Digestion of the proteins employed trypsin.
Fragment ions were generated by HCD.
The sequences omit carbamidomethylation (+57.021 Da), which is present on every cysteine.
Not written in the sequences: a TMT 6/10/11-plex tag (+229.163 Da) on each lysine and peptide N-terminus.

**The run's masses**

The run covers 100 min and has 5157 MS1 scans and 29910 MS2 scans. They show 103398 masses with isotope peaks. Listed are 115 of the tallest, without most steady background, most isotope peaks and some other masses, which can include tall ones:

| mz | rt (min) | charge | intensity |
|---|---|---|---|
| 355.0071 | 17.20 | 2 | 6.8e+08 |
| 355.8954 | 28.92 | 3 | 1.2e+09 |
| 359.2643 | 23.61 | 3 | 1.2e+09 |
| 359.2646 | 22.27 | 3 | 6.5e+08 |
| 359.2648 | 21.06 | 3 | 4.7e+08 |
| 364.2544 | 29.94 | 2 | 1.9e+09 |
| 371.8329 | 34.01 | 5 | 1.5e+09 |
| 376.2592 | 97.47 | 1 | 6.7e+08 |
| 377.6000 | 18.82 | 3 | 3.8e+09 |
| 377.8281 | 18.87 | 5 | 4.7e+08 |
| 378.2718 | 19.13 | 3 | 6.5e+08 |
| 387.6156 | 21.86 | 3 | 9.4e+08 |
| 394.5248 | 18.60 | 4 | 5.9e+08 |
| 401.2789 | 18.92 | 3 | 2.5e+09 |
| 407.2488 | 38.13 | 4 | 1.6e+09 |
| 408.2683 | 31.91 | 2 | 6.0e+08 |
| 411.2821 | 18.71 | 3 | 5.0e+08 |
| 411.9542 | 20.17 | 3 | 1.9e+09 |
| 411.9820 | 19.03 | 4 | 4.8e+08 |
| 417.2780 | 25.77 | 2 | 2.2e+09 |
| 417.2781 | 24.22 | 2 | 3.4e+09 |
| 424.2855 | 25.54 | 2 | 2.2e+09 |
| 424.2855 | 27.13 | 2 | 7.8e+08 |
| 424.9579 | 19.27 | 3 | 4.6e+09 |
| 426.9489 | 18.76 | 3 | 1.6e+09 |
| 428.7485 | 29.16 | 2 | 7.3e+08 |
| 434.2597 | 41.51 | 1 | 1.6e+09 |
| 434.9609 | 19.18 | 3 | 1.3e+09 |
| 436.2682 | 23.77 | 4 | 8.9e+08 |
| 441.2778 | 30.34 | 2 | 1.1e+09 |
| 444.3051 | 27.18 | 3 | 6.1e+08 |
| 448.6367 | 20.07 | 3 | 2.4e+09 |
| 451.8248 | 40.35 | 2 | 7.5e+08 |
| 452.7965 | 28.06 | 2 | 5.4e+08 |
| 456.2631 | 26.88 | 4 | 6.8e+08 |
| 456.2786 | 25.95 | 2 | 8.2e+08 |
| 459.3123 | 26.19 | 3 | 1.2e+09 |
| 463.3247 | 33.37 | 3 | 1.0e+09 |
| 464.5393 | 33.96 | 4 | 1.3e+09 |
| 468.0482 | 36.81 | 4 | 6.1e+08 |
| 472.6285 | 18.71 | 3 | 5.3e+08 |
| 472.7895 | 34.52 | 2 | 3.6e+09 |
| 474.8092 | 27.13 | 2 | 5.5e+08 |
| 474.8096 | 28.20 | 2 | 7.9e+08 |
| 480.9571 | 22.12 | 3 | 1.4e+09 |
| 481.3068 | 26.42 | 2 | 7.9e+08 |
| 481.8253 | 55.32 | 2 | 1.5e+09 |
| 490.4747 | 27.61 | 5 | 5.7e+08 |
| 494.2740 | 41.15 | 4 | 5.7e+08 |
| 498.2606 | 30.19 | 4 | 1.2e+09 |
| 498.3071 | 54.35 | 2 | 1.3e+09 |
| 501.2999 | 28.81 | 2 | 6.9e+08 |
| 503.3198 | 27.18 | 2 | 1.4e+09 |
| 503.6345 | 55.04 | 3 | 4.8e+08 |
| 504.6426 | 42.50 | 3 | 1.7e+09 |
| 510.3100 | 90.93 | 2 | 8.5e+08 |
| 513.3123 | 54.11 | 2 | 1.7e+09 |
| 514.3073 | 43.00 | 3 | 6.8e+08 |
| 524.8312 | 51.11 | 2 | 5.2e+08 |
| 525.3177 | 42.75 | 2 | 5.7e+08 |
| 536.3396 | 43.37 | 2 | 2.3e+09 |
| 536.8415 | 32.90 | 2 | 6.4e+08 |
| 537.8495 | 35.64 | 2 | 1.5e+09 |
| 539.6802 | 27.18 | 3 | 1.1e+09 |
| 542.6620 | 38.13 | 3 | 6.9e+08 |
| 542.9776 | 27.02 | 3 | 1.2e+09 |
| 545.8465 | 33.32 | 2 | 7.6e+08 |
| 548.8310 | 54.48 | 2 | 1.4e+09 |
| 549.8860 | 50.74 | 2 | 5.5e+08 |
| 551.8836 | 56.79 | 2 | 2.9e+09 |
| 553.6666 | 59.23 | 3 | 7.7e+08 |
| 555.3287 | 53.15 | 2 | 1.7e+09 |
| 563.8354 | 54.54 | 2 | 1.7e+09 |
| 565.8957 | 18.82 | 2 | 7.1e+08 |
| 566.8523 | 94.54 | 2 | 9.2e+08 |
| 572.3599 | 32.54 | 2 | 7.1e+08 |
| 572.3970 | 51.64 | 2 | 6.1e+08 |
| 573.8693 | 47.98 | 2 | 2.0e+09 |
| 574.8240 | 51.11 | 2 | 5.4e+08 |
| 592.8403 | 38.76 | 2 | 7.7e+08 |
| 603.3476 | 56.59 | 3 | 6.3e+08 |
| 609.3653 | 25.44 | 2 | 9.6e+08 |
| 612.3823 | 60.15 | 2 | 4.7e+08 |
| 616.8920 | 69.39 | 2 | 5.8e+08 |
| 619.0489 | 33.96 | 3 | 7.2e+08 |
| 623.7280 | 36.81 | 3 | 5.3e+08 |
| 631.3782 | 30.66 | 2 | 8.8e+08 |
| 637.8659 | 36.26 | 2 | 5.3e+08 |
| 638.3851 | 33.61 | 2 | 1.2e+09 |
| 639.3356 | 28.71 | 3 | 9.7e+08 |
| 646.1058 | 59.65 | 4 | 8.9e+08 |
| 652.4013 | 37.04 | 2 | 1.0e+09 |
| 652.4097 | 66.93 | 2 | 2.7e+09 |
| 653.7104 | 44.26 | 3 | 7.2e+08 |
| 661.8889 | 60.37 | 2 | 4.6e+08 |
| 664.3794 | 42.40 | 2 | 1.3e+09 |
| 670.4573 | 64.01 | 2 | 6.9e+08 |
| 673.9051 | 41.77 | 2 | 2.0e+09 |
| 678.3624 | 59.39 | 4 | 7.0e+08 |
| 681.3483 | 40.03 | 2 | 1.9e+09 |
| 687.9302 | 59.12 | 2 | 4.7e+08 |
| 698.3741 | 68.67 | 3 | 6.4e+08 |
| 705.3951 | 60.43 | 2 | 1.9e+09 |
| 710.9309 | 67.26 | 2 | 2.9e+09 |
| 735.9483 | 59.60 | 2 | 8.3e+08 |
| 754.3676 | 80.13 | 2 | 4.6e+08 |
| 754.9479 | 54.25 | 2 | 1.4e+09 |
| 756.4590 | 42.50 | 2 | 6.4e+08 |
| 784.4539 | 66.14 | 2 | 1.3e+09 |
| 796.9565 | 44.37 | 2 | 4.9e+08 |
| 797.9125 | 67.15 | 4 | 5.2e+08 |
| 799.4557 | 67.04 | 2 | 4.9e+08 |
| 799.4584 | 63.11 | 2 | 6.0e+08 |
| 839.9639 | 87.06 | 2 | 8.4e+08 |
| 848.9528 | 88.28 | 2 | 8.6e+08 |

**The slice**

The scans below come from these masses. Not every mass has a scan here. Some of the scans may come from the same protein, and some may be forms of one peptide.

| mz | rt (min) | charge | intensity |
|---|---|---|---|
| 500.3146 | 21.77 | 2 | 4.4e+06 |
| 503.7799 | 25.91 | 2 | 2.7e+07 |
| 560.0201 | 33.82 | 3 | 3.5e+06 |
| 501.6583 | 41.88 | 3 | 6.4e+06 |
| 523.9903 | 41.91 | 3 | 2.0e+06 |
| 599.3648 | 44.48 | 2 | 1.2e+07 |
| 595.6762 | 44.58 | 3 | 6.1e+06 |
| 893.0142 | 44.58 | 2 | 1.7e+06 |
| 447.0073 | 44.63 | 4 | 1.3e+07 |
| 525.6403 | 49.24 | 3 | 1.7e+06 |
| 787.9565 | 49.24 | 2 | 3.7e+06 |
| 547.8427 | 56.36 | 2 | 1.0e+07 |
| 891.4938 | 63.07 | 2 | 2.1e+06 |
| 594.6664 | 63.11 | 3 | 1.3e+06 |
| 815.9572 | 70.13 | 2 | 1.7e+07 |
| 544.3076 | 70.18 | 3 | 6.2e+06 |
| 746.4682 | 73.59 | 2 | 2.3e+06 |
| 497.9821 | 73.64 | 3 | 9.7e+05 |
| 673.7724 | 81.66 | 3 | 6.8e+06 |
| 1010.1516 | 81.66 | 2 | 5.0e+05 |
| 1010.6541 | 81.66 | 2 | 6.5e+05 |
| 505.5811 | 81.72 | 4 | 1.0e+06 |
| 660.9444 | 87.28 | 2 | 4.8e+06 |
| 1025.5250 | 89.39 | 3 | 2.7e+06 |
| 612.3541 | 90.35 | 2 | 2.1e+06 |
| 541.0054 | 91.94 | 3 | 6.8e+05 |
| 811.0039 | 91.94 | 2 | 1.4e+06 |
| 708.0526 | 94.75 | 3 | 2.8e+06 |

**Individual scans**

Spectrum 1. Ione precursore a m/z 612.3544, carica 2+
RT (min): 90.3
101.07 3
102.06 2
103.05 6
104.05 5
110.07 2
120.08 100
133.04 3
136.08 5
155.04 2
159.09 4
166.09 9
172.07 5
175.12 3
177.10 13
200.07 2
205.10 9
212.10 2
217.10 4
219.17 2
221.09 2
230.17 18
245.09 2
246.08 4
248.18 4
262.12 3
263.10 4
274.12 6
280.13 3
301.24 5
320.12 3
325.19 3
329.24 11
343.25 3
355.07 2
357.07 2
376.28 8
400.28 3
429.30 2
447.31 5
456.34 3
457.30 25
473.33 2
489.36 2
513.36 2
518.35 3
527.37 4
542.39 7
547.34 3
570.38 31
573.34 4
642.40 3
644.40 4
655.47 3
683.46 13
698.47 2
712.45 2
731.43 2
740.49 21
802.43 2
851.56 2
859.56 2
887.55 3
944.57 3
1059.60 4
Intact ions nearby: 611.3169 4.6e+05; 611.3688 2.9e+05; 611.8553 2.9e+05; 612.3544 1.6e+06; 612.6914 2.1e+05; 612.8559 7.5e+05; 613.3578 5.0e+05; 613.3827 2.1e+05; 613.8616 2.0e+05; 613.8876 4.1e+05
Fragment annotation: y1 +F = 166.09, y2 +N = 280.13, b1 +V = 329.24, b2 +Q = 457.30, b3 +L = 570.38, b4 +I = 683.46, b5 +G = 740.49, b6 +F = 887.55, b7 +G = 944.57, y2-H2O = 262.12, y2-NH3 = 263.10, y3-NH3 = 320.12, a1 = 301.24, a2 = 429.30, a3 = 542.39, a4 = 655.47, a6 = 859.56, GN internal = 172.07, GF-CO internal = 177.10, GF internal = 205.10, imm(Q) = 101.07, imm(F) = 120.08, tag ion = 230.17
Candidate sequences:
1. VQLIGFGNF (0.99)

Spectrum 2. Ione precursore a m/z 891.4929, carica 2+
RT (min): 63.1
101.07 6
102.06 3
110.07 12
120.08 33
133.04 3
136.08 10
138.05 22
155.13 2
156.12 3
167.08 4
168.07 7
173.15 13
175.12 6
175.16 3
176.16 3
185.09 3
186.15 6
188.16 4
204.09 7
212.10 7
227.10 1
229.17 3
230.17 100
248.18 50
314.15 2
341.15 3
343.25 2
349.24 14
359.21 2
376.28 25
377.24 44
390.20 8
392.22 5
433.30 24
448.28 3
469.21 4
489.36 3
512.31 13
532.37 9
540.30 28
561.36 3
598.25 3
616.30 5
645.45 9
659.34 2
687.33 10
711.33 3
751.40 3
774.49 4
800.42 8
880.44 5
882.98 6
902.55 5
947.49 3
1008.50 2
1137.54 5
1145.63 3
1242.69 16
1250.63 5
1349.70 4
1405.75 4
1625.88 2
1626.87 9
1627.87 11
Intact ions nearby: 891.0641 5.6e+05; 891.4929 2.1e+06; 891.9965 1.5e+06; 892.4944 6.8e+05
Fragment annotation: y1 +K = 376.28, y2 +G = 433.30, y3 +V = 532.37, y4 +L = 645.45, y5 +E = 774.49, y6 +Q = 902.55, y8 +NE = 1145.63, y9 +P = 1242.69, y10 +Y = 1405.75, b1 +F = 377.24, b2 +Y = 540.30, b4 +PN = 751.40, b5 +E = 880.44, b6 +Q = 1008.50, b7 +E = 1137.54, b8 +L = 1250.63, b9 +V = 1349.70, a1 = 349.24, a2 = 512.31, parent-NH3^2 = 882.98, PN internal = 212.10, PNE internal = 341.15, PNEQ internal = 469.21, PNEQE internal = 598.25, PNEQEL internal = 711.33, imm(Q) = 101.07, imm(E) = 102.06, imm(F) = 120.08, imm(Y) = 136.08, tag ion = 230.17
Candidate sequences:
1. FYPNEQELVGK (0.99)

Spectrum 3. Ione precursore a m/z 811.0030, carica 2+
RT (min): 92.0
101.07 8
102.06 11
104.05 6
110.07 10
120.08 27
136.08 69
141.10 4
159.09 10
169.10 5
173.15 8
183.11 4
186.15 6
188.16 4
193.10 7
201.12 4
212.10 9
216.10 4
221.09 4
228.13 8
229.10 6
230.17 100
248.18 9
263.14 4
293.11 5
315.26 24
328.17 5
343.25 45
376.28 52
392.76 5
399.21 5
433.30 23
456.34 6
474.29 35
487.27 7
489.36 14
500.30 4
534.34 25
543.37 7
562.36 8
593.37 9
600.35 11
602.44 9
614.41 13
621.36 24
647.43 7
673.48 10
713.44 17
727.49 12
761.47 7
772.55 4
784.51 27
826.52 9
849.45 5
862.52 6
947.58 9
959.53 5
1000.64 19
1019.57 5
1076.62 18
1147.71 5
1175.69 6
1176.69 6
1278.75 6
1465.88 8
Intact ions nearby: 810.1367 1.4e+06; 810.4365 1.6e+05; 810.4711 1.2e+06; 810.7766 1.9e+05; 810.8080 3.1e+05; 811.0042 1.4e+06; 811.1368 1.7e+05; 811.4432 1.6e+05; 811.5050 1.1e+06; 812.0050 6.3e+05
Fragment annotation: y1 +K = 376.28, y2 +L = 489.36, y3 +L = 602.44, y4 +A = 673.48, y5 +V = 772.55, y7 +PM = 1000.64, y8 +F = 1147.71, y9 +M = 1278.75, b1 +I = 343.25, b2 +M = 474.29, b3 +F = 621.36, b5 +PM = 849.45, b7 +VA = 1019.57, a1 = 315.26, a3 = 593.37, PMV internal = 328.17, PMVA internal = 399.21, imm(M) = 104.05, imm(F) = 120.08, tag ion = 230.17
Candidate sequences:
1. IMFPMVALLK (0.99)

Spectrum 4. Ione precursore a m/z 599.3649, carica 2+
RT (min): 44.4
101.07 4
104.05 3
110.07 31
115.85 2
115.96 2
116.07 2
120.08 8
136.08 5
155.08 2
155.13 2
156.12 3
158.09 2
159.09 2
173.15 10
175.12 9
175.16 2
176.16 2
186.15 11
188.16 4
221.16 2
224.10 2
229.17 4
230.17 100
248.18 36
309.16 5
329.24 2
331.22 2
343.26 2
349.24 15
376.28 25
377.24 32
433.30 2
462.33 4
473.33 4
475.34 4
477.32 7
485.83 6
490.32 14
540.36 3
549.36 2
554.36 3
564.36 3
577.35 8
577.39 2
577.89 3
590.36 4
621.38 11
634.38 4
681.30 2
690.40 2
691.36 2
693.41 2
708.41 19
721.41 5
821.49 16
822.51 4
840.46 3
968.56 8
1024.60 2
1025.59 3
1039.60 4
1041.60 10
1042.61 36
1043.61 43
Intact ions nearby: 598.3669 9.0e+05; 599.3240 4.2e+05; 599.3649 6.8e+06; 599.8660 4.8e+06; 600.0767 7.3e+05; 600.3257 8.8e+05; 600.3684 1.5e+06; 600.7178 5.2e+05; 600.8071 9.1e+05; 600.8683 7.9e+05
Fragment annotation: y1 +K = 376.28, y2 +T = 477.32, y3 +S = 564.36, y4 +G = 621.38, y5 +S = 708.41, y6 +L = 821.49, b1 +F = 377.24, b2 +L = 490.32, b3 +S = 577.35, b4 +G = 634.38, b5 +S = 721.41, y5-H2O = 690.40, a1 = 349.24, a2 = 462.33, a3 = 549.36, a5 = 693.41, parent-H2O^2 = 590.36, imm(F) = 120.08, tag ion = 230.17
Candidate sequences:
1. FLSGSTK (0.99)

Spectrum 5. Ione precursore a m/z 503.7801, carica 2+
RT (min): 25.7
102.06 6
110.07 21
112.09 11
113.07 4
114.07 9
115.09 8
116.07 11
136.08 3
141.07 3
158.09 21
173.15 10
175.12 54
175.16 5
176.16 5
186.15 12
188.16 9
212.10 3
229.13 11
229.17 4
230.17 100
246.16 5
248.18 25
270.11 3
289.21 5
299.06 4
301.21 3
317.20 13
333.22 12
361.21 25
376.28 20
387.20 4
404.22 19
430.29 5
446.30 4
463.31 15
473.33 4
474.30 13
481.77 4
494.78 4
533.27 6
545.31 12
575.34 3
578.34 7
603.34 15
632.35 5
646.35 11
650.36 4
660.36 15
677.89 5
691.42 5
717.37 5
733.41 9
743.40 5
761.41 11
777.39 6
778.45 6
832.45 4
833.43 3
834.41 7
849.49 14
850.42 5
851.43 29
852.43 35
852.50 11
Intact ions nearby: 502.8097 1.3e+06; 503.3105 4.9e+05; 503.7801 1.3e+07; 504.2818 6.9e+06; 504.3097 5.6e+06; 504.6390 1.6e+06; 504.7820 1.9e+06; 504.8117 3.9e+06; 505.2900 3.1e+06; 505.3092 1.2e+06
Fragment annotation: y1 +R = 175.12, y2 +A = 246.16, y4 +GT = 404.22, y5 +E = 533.27, y6 +I = 646.35, b1 +M = 361.21, b2 +I = 474.30, b3 +E = 603.34, b4 +G = 660.36, b5 +T = 761.41, y1-NH3 = 158.09, y2-NH3 = 229.13, y4-NH3 = 387.20, b5-H2O = 743.40, a1 = 333.22, a2 = 446.30, a3 = 575.34, a5 = 733.41, parent-H2O^2 = 494.78, imm(E) = 102.06, imm(R-NH3) = 112.09, tag ion = 230.17
Candidate sequences:
1. MIEGTAR (0.99)

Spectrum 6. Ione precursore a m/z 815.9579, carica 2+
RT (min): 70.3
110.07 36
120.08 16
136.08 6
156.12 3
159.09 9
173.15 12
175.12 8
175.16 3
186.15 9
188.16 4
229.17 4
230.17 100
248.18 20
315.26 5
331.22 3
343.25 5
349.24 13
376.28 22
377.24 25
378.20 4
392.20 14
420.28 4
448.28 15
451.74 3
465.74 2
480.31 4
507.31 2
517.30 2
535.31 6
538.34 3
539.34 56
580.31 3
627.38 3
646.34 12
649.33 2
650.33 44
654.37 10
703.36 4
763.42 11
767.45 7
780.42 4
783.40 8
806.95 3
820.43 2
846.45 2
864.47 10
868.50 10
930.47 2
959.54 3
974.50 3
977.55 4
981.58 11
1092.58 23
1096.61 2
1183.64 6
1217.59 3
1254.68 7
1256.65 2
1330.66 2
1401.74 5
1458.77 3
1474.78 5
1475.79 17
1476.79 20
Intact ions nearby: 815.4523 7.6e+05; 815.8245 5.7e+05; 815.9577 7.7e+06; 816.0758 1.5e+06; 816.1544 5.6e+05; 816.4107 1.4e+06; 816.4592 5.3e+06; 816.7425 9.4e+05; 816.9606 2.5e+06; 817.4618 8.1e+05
Fragment annotation: y1 +K = 376.28, y2 +Y = 539.34, y3 +D = 654.37, y4 +L = 767.45, y5 +T = 868.50, y6 +I = 981.58, y7 +D = 1096.61, y8 +S = 1183.64, y9 +A = 1254.68, b1 +F = 377.24, b2 +A = 448.28, b3 +S = 535.31, b4 +D = 650.33, b5 +I = 763.42, b6 +T = 864.47, b7 +L = 977.55, b8 +D = 1092.58, b3-H2O = 517.30, b6-H2O = 846.45, b7-H2O = 959.54, a1 = 349.24, a2 = 420.28, a3 = 507.31, parent-H2O^2 = 806.95, imm(F) = 120.08, imm(Y) = 136.08, tag ion = 230.17
Candidate sequences:
1. FASDITLDYK (0.99)

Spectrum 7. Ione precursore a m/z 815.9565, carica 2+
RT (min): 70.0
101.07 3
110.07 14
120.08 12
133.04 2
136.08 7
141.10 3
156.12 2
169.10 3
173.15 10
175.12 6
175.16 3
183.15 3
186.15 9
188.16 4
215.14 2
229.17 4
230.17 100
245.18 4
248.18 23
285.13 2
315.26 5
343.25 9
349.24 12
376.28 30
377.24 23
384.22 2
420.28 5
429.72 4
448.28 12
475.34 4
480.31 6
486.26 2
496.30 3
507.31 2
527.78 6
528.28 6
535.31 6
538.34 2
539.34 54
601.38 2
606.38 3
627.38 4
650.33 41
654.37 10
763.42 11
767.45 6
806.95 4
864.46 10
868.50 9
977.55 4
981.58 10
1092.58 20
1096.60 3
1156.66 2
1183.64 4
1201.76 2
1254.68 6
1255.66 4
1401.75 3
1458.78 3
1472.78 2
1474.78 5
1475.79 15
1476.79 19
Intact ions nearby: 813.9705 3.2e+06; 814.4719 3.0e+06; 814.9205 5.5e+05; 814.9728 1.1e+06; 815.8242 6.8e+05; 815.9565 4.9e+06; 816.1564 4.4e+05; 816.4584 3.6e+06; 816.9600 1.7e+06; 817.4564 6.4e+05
Same precursor as scan 6 and at about the same time. Shared peaks include that scan's y2, y3, y4, y5, y6, y7, y8 and y9.
Fragment annotation: y1 +K = 376.28, y2 +Y = 539.34, y3 +D = 654.37, y4 +L = 767.45, y5 +T = 868.50, y6 +I = 981.58, y7 +D = 1096.60, y8 +S = 1183.64, y9 +A = 1254.68, b1 +F = 377.24, b2 +A = 448.28, b3 +S = 535.31, b4 +D = 650.33, b5 +I = 763.42, b6 +T = 864.46, b7 +L = 977.55, b8 +D = 1092.58, a1 = 349.24, a2 = 420.28, a3 = 507.31, parent-H2O^2 = 806.95, IT internal = 215.14, imm(F) = 120.08, imm(Y) = 136.08, tag ion = 230.17
Candidate sequences:
1. FASDITLDYK (0.99)

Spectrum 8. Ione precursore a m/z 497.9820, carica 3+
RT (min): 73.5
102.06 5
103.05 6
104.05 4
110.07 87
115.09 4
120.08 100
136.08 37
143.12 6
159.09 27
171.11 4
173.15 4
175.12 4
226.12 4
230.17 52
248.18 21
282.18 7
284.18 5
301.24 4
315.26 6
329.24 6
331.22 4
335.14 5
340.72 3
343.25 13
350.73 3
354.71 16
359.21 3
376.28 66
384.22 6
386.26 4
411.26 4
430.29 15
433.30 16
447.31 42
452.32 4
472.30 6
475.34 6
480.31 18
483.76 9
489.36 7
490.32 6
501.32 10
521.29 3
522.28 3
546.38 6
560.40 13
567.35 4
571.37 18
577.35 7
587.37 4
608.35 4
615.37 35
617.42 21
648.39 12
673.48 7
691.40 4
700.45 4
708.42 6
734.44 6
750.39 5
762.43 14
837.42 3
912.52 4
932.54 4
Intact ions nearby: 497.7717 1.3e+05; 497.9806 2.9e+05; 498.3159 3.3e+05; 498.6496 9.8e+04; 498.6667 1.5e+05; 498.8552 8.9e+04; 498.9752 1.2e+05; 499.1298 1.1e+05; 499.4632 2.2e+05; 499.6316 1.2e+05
Fragment annotation: y1 +K = 376.28, y2 +A = 447.31, y3 +L = 560.40, y4 +G = 617.42, b1 +T = 331.22, b2 +V = 430.29, b3 +A = 501.32, b4 +N = 615.37, b5 +F = 762.43, b7 +IG = 932.54, a4 = 587.37, a5 = 734.44, imm(F) = 120.08, tag ion = 230.17
Candidate sequences:
1. TVANFIGLAK (0.99)

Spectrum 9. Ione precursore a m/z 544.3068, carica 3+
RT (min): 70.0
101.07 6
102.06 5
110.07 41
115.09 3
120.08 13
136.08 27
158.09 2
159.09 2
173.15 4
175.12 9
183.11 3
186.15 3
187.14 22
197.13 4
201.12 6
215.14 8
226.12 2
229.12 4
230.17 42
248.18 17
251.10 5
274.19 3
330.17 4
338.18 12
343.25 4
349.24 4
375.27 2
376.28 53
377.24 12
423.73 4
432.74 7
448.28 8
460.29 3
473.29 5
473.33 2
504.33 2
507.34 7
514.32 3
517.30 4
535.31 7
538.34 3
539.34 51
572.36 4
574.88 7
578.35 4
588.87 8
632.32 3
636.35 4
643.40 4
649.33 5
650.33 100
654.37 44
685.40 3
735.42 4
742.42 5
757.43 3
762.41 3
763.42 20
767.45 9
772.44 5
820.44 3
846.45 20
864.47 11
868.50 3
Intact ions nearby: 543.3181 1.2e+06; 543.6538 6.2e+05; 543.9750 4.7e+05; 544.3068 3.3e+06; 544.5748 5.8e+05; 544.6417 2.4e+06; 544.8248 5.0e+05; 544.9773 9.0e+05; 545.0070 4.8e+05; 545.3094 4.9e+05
Same neutral mass as scan 7, in a different charge state and at about the same time. Recurring here: that scan's b4, b5, b6, y1, y2, y3, y4 and y5.
Fragment annotation: y1 +K = 376.28, y2 +Y = 539.34, y3 +D = 654.37, y4 +L = 767.45, y5 +T = 868.50, b1 +F = 377.24, b2 +A = 448.28, b3 +S = 535.31, b4 +D = 650.33, b5 +I = 763.42, b6 +T = 864.47, y3-H2O = 636.35, b3-H2O = 517.30, b4-H2O = 632.32, b6-H2O = 846.45, a1 = 349.24, a5 = 735.42, IT-CO internal = 187.14, IT-H2O internal = 197.13, DI-CO internal = 201.12, IT internal = 215.14, DI internal = 229.12, DIT internal = 330.17, imm(F) = 120.08, imm(Y) = 136.08, tag ion = 230.17
Candidate sequences:
1. FASDITLDYK (0.99)

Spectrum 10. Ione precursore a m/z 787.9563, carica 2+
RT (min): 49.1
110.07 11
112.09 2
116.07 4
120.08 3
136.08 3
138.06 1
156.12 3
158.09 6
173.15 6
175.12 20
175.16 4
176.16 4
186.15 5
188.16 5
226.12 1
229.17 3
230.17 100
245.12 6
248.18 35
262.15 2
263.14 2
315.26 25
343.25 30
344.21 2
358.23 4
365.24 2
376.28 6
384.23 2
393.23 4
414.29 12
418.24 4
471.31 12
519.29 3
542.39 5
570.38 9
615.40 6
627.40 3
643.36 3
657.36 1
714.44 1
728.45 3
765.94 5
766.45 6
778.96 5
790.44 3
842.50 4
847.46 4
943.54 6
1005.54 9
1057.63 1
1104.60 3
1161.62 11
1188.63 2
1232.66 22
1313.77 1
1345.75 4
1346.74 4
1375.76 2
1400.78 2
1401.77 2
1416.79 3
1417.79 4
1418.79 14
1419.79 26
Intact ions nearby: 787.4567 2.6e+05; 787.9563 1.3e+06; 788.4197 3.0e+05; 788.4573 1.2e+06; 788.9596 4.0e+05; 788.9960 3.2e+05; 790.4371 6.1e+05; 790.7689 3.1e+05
Fragment annotation: y1 +R = 175.12, y2 +S = 262.15, y4 +GV = 418.24, y5 +T = 519.29, y8 +GTI = 790.44, y9 +G = 847.46, y11 +GT = 1005.54, y12 +V = 1104.60, y13 +G = 1161.62, y14 +A = 1232.66, b1 +I = 343.25, b2 +A = 414.29, b3 +G = 471.31, b4 +V = 570.38, b5 +G = 627.40, b6 +T = 728.45, b8 +GG = 842.50, b9 +T = 943.54, b13 = 1313.77, y1-NH3 = 158.09, y2-NH3 = 245.12, a1 = 315.26, a4 = 542.39, parent-H2O^2 = 778.96, imm(R-NH3) = 112.09, tag ion = 230.17
Candidate sequences:
1. IAGVGTGGTITGVSR (0.99)

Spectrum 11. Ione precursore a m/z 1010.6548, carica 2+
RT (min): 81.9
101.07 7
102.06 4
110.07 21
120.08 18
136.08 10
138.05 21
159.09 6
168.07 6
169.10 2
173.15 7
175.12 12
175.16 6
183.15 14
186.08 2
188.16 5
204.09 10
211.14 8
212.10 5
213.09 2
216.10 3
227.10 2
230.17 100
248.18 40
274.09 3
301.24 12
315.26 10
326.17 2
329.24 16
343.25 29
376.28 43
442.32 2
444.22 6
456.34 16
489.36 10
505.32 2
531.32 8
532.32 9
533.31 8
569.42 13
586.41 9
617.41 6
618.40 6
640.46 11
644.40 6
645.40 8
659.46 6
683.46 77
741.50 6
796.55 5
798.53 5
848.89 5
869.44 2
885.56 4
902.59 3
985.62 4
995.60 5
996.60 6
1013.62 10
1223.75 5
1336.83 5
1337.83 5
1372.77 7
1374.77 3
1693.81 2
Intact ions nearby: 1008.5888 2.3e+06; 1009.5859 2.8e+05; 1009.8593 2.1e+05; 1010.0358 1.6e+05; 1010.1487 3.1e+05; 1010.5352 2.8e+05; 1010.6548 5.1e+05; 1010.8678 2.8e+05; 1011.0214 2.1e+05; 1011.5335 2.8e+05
Fragment annotation: y1 +K = 376.28, y2 +I = 489.36, y3 +P = 586.41, y4 +P = 683.46, y5 +I = 796.55, b1 +L = 343.25, b2 +I = 456.34, b3 +L = 569.42, b4 +A = 640.46, b5 +T = 741.50, b6 +G = 798.53, b7 +S = 885.56, b8 +Q = 1013.62, b10 +PI = 1223.75, b11 +I = 1336.83, a1 = 315.26, a8 = 985.62, imm(Q) = 101.07, tag ion = 230.17, b11+i = 1337.83
Candidate sequences:
1. LILATGSQPIIPPIK with an M+1 precursor (0.99)

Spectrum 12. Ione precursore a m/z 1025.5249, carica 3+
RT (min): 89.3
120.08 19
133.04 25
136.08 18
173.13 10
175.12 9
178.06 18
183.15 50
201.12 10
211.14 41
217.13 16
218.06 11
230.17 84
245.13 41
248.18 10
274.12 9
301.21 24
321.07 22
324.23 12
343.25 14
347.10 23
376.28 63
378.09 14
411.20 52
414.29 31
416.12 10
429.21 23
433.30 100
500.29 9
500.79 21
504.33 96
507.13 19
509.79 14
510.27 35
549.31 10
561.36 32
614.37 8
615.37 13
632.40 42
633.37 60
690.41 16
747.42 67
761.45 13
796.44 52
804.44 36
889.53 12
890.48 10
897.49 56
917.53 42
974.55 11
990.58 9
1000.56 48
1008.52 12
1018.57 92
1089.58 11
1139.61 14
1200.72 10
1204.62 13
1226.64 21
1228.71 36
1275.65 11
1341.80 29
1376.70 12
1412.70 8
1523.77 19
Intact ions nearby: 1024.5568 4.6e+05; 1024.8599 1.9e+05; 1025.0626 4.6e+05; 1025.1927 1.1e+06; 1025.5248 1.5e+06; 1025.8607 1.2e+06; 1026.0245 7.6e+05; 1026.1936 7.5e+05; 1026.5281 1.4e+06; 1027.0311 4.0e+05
Fragment annotation: y1 +K = 376.28, y2 +G = 433.30, y3 +A = 504.33, y4 +E = 633.37, y5 +Y = 796.44, y6 +T = 897.49, y8 +LE = 1139.61, y9 +S = 1226.64, y11 +GE = 1412.70, b1 +A = 301.21, b2 +I = 414.29, b3 +F = 561.36, b4 +A = 632.40, b5 +N[+0.9840] = 747.42, b6 +G = 804.44, b7 +L = 917.53, b8 +T = 1018.57, b10 +PI = 1228.71, b11 +I = 1341.80, y4-H2O = 615.37, y7-H2O = 1008.52, b8-H2O = 1000.56, a7 = 889.53, a8 = 990.58, a10 = 1200.72, SL-CO internal = 173.13, PI-CO internal = 183.15, SL internal = 201.12, PI internal = 211.14, CG internal = 218.06, IC internal = 274.12, CC internal = 321.07, PII internal = 324.23, CGE internal = 347.10, CCG internal = 378.09, CCGE internal = 507.13, imm(F) = 120.08, imm(C(cam)) = 133.04, imm(Y) = 136.08, tag ion = 230.17
Candidate sequences:
1. AIFAN[+0.9840]GLTPIICCGESLETYEAGK with an M+1 precursor (0.90)

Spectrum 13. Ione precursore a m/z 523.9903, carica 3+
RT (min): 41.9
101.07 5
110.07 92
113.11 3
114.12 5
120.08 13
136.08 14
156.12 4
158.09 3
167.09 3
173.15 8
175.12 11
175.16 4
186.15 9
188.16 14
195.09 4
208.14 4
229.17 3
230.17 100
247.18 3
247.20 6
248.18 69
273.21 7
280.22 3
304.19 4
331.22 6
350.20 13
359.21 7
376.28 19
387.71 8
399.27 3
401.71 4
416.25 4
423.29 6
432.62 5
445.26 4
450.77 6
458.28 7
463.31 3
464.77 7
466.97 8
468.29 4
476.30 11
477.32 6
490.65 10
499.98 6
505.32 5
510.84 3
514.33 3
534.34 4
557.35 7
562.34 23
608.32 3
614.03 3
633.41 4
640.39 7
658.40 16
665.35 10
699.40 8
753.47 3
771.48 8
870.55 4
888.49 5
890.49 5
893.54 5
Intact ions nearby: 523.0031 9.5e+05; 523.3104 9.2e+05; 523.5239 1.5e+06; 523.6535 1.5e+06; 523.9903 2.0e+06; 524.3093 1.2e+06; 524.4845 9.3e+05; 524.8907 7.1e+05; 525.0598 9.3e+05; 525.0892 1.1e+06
Fragment annotation: y1 +K = 376.28, y2 +E = 505.32, y3 +G = 562.34, y4 +H = 699.40, y4^2 = 350.20, b1 +E = 359.21, b2 +V = 458.28, b3 +V = 557.35, b4 +T = 658.40, b5 +L = 771.48, b6 +V = 870.55, y6-H2O = 893.54, b4-H2O = 640.39, b5-H2O = 753.47, a1 = 331.22, imm(H) = 110.07, tag ion = 230.17
Candidate sequences:
1. EVVTLVHGEK with an M+1 precursor (0.90)

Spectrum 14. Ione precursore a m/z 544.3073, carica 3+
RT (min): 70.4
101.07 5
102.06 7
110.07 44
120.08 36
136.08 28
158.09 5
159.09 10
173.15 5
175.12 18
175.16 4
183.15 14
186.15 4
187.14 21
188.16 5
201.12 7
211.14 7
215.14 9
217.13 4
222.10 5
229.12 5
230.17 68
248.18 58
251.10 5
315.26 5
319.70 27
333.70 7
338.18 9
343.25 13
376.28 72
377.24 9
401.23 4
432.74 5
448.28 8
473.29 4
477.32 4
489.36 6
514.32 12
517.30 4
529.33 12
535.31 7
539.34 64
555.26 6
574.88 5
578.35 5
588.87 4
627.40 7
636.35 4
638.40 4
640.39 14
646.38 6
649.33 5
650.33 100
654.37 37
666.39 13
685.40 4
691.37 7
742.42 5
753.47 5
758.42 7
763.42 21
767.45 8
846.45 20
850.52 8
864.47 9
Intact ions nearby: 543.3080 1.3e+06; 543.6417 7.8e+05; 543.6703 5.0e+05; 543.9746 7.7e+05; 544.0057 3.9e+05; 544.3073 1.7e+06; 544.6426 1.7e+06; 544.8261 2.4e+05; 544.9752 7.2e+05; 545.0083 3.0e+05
The same neutral mass as scan 6, in a different charge state and at about the same time. Recurring here: that scan's b3, b4, b5, b6, y1, y2, y3 and y4.
Fragment annotation: y1 +K = 376.28, y2 +Y = 539.34, y3 +D = 654.37, y4 +L = 767.45, b1 +F = 377.24, b2 +A = 448.28, b3 +S = 535.31, b4 +D = 650.33, b5 +I = 763.42, b6 +T = 864.47, y3-H2O = 636.35, b3-H2O = 517.30, b6-H2O = 846.45, IT-CO internal = 187.14, DI-CO internal = 201.12, IT internal = 215.14, DI internal = 229.12, imm(F) = 120.08, imm(Y) = 136.08, tag ion = 230.17
Candidate sequences:
1. FASDITLDYK (0.99)

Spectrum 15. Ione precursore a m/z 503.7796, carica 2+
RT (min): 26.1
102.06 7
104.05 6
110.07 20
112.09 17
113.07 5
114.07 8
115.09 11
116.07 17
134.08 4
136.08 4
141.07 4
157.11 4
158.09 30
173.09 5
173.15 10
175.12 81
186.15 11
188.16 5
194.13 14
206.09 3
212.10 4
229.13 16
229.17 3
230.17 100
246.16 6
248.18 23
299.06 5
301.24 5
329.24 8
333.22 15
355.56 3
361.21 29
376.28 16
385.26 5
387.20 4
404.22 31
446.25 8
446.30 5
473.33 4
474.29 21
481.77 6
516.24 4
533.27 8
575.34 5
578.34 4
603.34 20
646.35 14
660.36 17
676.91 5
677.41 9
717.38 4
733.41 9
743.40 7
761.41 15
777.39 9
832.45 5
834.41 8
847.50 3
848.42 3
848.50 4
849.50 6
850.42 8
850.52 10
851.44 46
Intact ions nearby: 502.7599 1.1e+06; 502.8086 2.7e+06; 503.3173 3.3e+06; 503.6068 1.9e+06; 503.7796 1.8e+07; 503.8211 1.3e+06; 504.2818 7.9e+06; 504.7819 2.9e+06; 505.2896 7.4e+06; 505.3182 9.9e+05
The same precursor as scan 5 and at about the same time. Shared peaks include that scan's b3, b4, b5, y1, y2, y4, y5 and y6.
Fragment annotation: y1 +R = 175.12, y2 +A = 246.16, y4 +GT = 404.22, y5 +E = 533.27, y6 +I = 646.35, b1 +M = 361.21, b2 +I = 474.29, b3 +E = 603.34, b4 +G = 660.36, b5 +T = 761.41, b6 +A = 832.45, y1-H2O = 157.11, y1-NH3 = 158.09, y2-NH3 = 229.13, y4-NH3 = 387.20, y5-NH3 = 516.24, b5-H2O = 743.40, a1 = 333.22, a2 = 446.30, a3 = 575.34, a5 = 733.41, TA internal = 173.09, imm(E) = 102.06, imm(M) = 104.05, imm(R-NH3) = 112.09, tag ion = 230.17
Candidate sequences:
1. MIEGTAR (0.99)

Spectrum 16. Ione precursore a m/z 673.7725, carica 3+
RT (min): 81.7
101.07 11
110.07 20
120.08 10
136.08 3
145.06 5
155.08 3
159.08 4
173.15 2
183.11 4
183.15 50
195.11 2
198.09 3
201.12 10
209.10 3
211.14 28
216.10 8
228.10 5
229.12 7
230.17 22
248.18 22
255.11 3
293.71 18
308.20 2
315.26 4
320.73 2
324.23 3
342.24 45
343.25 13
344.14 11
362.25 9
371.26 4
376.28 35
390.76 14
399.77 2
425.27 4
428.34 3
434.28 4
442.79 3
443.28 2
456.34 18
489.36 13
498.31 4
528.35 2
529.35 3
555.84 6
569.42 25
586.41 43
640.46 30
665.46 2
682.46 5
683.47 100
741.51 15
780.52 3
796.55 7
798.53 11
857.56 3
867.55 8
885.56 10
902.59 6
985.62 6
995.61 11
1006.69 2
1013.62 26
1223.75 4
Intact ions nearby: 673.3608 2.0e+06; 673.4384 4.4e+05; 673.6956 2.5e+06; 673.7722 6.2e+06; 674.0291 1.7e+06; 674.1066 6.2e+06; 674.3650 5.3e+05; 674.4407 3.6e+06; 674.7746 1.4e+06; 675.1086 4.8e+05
Fragment annotation: y1 +K = 376.28, y2 +I = 489.36, y3 +P = 586.41, y3^2 = 293.71, y4 +P = 683.47, y4^2 = 342.24, y5 +I = 796.55, y7 +PI = 1006.69, b1 +L = 343.25, b2 +I = 456.34, b3 +L = 569.42, b4 +A = 640.46, b5 +T = 741.51, b6 +G = 798.53, b7 +S = 885.56, b8 +Q = 1013.62, b10 +PI = 1223.75, y4-H2O = 665.46, b6-H2O = 780.52, b7-H2O = 867.55, b8-H2O = 995.61, a1 = 315.26, a2 = 428.34, a7 = 857.56, a8 = 985.62, GS internal = 145.06, TG internal = 159.08, PI-CO internal = 183.15, PP internal = 195.11, SQ-H2O internal = 198.09, PI internal = 211.14, SQ internal = 216.10, IPP internal = 308.20, PII internal = 324.23, imm(Q) = 101.07, tag ion = 230.17
Candidate sequences:
1. LILATGSQPIIPPIK (0.99)

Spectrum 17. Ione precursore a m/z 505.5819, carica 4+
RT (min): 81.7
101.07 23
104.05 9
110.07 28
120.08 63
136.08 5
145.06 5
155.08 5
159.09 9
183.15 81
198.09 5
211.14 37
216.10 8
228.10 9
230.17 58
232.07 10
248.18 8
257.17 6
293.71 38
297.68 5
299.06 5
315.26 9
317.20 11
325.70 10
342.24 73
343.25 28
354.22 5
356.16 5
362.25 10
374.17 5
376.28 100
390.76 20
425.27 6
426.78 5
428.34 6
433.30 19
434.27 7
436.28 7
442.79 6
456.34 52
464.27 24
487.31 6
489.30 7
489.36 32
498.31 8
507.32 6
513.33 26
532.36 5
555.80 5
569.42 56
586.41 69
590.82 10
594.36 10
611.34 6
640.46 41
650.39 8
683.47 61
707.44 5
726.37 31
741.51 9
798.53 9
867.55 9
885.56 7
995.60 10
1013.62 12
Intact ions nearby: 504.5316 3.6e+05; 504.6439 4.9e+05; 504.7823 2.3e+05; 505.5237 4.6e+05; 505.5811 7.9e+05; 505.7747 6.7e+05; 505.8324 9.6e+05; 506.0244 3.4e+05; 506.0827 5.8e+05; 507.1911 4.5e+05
Same neutral mass as scan 16, in a different charge state and at about the same time. Shared peaks include scan 16's b7, b8, y1, y2, y3, y3^2, y4 and y4^2.
Fragment annotation: y1 +K = 376.28, y2 +I = 489.36, y3 +P = 586.41, y3^2 = 293.71, y4 +P = 683.47, y4^2 = 342.24, b1 +L = 343.25, b2 +I = 456.34, b3 +L = 569.42, b4 +A = 640.46, b5 +T = 741.51, b6 +G = 798.53, b7 +S = 885.56, b8 +Q = 1013.62, b7-H2O = 867.55, b8-H2O = 995.60, a1 = 315.26, a2 = 428.34, GS internal = 145.06, PI-CO internal = 183.15, SQ-H2O internal = 198.09, PI internal = 211.14, SQ internal = 216.10, TGSQ internal = 374.17, imm(Q) = 101.07, tag ion = 230.17
Candidate sequences:
1. LILATGSQPIIPPIK (0.99)

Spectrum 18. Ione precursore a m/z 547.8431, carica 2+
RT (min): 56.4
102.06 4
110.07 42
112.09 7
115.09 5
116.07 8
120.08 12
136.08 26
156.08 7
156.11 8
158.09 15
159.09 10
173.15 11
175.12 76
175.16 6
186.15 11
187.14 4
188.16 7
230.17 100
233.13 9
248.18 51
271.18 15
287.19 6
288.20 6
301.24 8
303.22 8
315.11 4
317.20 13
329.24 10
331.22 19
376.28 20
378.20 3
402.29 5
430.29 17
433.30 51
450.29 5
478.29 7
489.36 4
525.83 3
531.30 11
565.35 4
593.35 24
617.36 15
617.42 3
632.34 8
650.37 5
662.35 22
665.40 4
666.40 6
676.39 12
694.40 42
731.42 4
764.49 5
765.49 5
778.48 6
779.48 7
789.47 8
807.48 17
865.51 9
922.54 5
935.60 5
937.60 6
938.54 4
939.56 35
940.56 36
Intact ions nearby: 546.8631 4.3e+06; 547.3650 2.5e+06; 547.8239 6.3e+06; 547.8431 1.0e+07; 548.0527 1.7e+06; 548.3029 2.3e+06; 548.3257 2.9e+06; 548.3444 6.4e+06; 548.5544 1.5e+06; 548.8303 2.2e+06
Fragment annotation: y1 +R = 175.12, y2 +I = 288.20, y5 +YTI = 665.40, y6 +L = 778.48, b1 +S = 317.20, b2 +L = 430.29, b3 +Y = 593.35, b4 +T = 694.40, b5 +I = 807.48, y1-NH3 = 158.09, y2-NH3 = 271.18, b4-H2O = 676.39, b5-H2O = 789.47, a2 = 402.29, a3 = 565.35, a4 = 666.40, a5 = 779.48, LYT internal = 378.20, imm(R-NH3) = 112.09, imm(Y) = 136.08, tag ion = 230.17
Candidate sequences:
1. SLYTIIR (0.99)

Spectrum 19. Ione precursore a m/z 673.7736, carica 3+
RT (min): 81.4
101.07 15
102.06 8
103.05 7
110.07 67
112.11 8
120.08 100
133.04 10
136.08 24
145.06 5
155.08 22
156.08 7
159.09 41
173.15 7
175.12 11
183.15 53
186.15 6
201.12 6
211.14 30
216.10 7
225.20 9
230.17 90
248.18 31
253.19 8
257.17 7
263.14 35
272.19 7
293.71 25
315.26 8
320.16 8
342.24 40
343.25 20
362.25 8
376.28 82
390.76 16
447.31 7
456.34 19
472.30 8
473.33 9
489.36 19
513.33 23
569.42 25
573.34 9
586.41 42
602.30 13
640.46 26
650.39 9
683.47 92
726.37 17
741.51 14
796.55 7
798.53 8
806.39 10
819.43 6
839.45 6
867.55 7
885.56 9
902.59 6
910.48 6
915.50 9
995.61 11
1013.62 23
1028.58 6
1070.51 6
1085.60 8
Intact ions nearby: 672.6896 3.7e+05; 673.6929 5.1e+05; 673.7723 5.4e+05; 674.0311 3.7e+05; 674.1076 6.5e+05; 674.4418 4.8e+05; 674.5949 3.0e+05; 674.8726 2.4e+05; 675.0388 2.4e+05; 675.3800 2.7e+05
Same neutral mass as scan 17, in a different charge state and at about the same time. Shared peaks include that scan's b7, b8, y1, y2, y3, y3^2, y4 and y4^2.
Fragment annotation: y1 +K = 376.28, y2 +I = 489.36, y3 +P = 586.41, y3^2 = 293.71, y4 +P = 683.47, y4^2 = 342.24, y5 +I = 796.55, b1 +L = 343.25, b2 +I = 456.34, b3 +L = 569.42, b4 +A = 640.46, b5 +T = 741.51, b6 +G = 798.53, b7 +S = 885.56, b8 +Q = 1013.62, b7-H2O = 867.55, b8-H2O = 995.61, a1 = 315.26, imm(Q) = 101.07, tag ion = 230.17
Candidate sequences:
1. LILATGSQPIIPPIK (0.99)

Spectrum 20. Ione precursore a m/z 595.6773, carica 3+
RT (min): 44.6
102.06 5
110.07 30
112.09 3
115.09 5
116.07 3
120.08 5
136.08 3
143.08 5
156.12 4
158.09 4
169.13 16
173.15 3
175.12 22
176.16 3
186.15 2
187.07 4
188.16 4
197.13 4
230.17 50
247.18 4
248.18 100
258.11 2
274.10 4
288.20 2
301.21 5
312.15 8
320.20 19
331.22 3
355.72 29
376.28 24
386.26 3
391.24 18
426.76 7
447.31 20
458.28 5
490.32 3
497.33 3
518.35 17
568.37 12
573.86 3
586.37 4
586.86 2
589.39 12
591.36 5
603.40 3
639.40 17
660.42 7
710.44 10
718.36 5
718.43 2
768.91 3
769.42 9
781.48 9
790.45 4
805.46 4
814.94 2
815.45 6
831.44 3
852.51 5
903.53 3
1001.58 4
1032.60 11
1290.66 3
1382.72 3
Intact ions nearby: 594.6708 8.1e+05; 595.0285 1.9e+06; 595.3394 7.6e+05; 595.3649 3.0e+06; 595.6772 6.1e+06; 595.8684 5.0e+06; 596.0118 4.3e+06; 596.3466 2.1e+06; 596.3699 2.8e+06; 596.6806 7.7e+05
Fragment annotation: y1 +K = 376.28, y2 +A = 447.31, y3 +A = 518.35, y4 +A = 589.39, y5 +A = 660.42, b1 +A = 301.21, b3 +PV = 497.33, b4 +A = 568.37, b5 +A = 639.40, b6 +A = 710.44, b7 +A = 781.48, b8 +A = 852.51, GEA internal = 258.11, SGE internal = 274.10, imm(E) = 102.06, tag ion = 230.17
Candidate sequences:
1. APVAAAAASGEAAAAK (0.99)

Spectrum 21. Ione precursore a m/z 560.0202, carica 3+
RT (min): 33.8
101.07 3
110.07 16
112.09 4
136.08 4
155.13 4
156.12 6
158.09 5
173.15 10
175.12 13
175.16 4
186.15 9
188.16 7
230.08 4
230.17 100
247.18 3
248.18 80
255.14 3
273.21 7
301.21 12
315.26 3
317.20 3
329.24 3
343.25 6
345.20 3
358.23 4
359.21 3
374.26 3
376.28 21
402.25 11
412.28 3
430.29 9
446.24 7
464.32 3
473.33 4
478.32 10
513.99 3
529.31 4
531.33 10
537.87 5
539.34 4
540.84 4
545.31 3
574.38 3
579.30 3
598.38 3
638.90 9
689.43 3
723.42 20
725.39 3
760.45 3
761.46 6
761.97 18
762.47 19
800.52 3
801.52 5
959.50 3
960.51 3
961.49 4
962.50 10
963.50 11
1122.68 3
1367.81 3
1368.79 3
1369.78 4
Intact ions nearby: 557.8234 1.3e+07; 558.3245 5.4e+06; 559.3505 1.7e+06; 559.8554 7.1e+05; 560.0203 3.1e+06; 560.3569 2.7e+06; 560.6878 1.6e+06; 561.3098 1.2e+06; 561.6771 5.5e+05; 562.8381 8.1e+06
Fragment annotation: y1 +K = 376.28, y2 +Y = 539.34, y4 +PS = 723.42, y5^2 +K = 540.84, y7^2 +PV = 638.90, y8^2 +T = 689.43, b1 +A = 301.21, b2 +T = 402.25, b4 +PV = 598.38, b5^2 +K = 478.32, b7-NH3 = 1122.68, a1 = 273.21, a2 = 374.26, imm(Y) = 136.08, tag ion = 230.17
Candidate sequences:
1. ATPVKPSYK (0.90)

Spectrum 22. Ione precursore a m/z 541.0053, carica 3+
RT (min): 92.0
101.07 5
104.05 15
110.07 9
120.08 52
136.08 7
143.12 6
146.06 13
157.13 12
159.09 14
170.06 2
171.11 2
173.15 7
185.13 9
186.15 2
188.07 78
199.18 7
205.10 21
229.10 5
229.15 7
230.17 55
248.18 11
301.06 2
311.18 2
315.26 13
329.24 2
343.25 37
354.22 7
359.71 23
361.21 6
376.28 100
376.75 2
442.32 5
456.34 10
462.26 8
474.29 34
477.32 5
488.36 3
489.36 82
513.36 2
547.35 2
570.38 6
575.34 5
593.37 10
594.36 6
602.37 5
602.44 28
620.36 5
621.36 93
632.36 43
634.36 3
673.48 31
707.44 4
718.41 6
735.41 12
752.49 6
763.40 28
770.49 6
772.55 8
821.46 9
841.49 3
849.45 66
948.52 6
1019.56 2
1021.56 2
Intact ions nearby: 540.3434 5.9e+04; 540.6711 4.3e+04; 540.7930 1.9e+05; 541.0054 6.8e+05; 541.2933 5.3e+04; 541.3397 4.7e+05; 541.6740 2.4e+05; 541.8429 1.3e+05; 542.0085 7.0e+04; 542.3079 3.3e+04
Same neutral mass as scan 3, at another charge and at about the same time. The peaks in common include scan 3's b3, b5, b7, y1, y2, y3, y4 and y5.
Fragment annotation: y1 +K = 376.28, y2 +L = 489.36, y3 +L = 602.44, y4 +A = 673.48, y5 +V = 772.55, b1 +I = 343.25, b2 +M = 474.29, b3 +F = 621.36, b4 +P = 718.41, b5 +M = 849.45, b6 +V = 948.52, b7 +A = 1019.56, a1 = 315.26, a3 = 593.37, a5 = 821.46, VA-CO internal = 143.12, AL-CO internal = 157.13, VA internal = 171.11, AL internal = 185.13, PM internal = 229.10, imm(M) = 104.05, imm(F) = 120.08, tag ion = 230.17
Candidate sequences:
1. IMFPMVALLK (0.99)

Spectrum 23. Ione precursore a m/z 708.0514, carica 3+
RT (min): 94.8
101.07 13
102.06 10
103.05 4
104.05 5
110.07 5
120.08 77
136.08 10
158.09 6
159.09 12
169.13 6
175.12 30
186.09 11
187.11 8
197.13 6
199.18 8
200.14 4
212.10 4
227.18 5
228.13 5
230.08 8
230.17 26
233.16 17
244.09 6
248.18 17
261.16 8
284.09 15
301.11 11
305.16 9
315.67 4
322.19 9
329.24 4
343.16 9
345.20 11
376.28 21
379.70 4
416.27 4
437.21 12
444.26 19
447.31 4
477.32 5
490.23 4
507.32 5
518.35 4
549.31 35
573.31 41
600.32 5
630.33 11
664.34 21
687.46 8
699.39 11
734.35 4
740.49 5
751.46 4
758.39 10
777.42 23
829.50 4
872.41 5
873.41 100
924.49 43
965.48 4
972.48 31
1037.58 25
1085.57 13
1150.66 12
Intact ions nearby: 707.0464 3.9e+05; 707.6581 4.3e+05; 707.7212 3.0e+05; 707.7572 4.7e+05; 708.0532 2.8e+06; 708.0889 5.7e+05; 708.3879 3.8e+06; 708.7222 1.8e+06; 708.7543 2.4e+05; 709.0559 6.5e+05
Fragment annotation: y1 +R = 175.12, y2 +F = 322.19, y4 +NI = 549.31, y5 +D = 664.34, y6 +I = 777.42, y7 +F = 924.49, y8 +L = 1037.58, y9 +L = 1150.66, b1 +D = 345.20, b2 +V = 444.26, b3 +E = 573.31, b4 +G = 630.33, b5 +Q = 758.39, b6 +D = 873.41, b7 +V = 972.48, b8 +L = 1085.57, y1-NH3 = 158.09, y2-NH3 = 305.16, a2 = 416.27, GQ internal = 186.09, LL-CO internal = 199.18, NI-CO internal = 200.14, LL internal = 227.18, NI internal = 228.13, DN internal = 230.08, LF-CO internal = 233.16, QD internal = 244.09, LF internal = 261.16, GQD internal = 301.11, QDV internal = 343.16, FIDN internal = 490.23, imm(Q) = 101.07, imm(E) = 102.06, imm(F) = 120.08, tag ion = 230.17
Candidate sequences:
1. DVEGQDVLLFIDNIFR (0.99)

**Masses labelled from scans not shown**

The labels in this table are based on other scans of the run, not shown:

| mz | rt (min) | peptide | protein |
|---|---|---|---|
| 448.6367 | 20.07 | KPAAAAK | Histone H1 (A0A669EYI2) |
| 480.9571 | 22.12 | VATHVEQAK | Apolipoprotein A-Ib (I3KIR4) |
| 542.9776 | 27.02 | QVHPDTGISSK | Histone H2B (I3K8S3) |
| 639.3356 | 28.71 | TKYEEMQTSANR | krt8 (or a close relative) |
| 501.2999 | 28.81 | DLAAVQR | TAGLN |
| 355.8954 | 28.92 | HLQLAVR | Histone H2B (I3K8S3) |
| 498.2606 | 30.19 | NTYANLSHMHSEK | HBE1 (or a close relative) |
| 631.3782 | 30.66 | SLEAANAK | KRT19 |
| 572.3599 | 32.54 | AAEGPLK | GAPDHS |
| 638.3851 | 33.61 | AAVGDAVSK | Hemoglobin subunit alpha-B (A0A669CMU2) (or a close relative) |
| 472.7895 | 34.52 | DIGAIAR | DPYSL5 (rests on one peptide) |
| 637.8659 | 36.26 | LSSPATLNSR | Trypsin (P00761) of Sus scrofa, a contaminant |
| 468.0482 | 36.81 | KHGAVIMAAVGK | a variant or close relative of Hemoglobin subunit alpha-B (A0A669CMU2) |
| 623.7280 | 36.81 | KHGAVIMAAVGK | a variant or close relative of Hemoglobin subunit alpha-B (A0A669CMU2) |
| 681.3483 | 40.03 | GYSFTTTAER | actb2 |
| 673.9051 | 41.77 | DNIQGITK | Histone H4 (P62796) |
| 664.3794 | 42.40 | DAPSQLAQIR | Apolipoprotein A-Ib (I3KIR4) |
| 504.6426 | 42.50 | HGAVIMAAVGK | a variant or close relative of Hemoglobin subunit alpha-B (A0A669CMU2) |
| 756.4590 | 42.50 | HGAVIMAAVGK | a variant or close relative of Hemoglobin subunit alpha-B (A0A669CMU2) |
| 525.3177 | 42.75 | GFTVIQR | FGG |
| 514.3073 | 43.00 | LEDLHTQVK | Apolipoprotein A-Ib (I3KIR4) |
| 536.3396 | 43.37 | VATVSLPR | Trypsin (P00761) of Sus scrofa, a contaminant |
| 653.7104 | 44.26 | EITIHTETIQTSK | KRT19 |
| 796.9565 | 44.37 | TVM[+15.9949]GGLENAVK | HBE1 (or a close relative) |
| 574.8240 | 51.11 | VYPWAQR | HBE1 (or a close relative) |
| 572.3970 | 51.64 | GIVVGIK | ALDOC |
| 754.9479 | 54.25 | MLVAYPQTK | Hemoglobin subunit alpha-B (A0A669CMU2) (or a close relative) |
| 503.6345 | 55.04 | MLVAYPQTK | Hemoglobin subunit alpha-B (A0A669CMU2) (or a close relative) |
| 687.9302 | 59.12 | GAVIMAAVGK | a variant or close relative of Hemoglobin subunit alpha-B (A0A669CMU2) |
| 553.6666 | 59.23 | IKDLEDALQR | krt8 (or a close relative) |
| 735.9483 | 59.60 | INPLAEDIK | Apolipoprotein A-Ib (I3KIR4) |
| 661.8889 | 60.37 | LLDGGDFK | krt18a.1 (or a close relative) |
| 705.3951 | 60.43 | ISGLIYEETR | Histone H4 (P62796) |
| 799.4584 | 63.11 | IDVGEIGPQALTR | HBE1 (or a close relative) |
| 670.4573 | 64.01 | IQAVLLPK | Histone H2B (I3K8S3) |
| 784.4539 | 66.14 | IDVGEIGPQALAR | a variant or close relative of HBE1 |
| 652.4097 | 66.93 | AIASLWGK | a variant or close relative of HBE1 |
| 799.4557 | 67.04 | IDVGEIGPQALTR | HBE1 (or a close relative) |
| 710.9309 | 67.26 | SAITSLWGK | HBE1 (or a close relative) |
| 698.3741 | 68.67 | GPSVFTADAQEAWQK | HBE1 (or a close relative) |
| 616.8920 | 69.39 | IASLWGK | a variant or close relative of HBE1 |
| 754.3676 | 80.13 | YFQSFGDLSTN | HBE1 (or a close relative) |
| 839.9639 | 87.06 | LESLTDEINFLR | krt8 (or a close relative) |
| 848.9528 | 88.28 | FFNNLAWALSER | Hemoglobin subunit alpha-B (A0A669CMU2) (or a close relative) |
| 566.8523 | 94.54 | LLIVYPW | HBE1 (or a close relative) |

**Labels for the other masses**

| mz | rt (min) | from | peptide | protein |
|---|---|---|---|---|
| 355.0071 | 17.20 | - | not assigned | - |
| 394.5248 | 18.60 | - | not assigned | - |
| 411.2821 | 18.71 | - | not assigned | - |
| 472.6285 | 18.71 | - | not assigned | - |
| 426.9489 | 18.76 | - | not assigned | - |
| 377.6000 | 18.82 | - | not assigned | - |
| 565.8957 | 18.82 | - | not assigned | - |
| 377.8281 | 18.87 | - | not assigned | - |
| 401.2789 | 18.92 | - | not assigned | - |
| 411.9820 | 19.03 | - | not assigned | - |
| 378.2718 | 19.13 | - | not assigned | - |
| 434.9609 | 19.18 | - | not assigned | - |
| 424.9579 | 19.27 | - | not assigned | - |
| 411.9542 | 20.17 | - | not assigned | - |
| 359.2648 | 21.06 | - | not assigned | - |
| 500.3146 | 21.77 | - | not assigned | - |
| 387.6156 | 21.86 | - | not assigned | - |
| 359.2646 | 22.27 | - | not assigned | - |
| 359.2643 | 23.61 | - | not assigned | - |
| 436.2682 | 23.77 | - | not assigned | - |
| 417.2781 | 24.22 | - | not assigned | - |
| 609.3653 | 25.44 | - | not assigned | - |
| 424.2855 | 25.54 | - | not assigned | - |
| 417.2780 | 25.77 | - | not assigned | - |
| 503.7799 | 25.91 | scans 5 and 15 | MIEGTAR | - |
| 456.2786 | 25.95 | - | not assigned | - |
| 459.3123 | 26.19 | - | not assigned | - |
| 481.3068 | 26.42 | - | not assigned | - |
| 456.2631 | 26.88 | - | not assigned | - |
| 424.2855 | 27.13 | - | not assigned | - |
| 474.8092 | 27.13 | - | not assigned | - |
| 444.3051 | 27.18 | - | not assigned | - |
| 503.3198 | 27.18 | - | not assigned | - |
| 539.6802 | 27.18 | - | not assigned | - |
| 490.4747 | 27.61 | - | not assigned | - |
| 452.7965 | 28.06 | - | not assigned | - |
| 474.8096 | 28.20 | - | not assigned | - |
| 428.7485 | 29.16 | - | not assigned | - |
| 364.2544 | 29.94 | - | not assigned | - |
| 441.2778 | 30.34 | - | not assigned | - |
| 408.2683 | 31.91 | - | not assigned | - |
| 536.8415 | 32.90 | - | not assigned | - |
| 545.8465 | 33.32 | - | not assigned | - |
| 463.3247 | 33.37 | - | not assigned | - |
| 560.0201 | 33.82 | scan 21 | ATPVKPSYK | - |
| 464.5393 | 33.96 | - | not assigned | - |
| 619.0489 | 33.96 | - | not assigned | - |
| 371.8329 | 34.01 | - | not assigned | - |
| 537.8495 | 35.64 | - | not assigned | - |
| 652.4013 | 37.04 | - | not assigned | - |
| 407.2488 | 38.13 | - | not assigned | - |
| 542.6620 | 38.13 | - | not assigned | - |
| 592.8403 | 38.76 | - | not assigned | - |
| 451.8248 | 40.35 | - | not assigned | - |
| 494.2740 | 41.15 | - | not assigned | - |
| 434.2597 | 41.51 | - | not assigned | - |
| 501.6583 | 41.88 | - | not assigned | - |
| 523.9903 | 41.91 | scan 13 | EVVTLVHGEK with an M+1 precursor | - |
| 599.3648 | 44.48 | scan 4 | FLSGSTK | - |
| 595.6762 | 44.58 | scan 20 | APVAAAAASGEAAAAK | - |
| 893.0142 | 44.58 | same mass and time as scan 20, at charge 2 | APVAAAAASGEAAAAK | - |
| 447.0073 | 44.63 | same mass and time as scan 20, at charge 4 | APVAAAAASGEAAAAK | - |
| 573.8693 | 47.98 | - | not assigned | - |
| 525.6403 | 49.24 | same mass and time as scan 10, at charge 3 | IAGVGTGGTITGVSR | - |
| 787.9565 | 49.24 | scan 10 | IAGVGTGGTITGVSR | - |
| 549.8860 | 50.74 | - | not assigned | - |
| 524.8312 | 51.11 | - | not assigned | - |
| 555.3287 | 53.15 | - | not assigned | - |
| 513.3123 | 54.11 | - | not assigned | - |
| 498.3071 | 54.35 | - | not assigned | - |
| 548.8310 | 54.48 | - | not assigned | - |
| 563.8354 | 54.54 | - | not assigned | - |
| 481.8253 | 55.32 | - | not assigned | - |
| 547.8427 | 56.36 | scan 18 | SLYTIIR | - |
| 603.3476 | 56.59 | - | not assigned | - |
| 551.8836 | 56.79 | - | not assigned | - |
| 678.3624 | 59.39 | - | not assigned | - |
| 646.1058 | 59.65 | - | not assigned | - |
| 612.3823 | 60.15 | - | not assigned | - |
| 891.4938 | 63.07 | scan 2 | FYPNEQELVGK | - |
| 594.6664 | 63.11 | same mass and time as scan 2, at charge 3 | FYPNEQELVGK | - |
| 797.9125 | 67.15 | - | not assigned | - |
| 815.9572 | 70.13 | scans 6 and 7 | FASDITLDYK | - |
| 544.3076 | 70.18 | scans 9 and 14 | FASDITLDYK | - |
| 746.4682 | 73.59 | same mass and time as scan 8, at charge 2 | TVANFIGLAK | - |
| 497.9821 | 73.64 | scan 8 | TVANFIGLAK | - |
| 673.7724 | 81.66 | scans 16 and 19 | LILATGSQPIIPPIK | - |
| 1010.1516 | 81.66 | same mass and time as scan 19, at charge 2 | LILATGSQPIIPPIK | - |
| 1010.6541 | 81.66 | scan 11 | LILATGSQPIIPPIK with an M+1 precursor | - |
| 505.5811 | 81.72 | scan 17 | LILATGSQPIIPPIK | - |
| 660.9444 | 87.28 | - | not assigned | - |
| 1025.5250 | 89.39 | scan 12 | AIFAN[+0.9840]GLTPIICCGESLETYEAGK with an M+1 precursor | - |
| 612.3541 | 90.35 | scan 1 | VQLIGFGNF | - |
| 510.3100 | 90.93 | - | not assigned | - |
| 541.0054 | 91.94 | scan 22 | IMFPMVALLK | - |
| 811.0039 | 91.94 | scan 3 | IMFPMVALLK | - |
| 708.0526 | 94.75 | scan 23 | DVEGQDVLLFIDNIFR | - |
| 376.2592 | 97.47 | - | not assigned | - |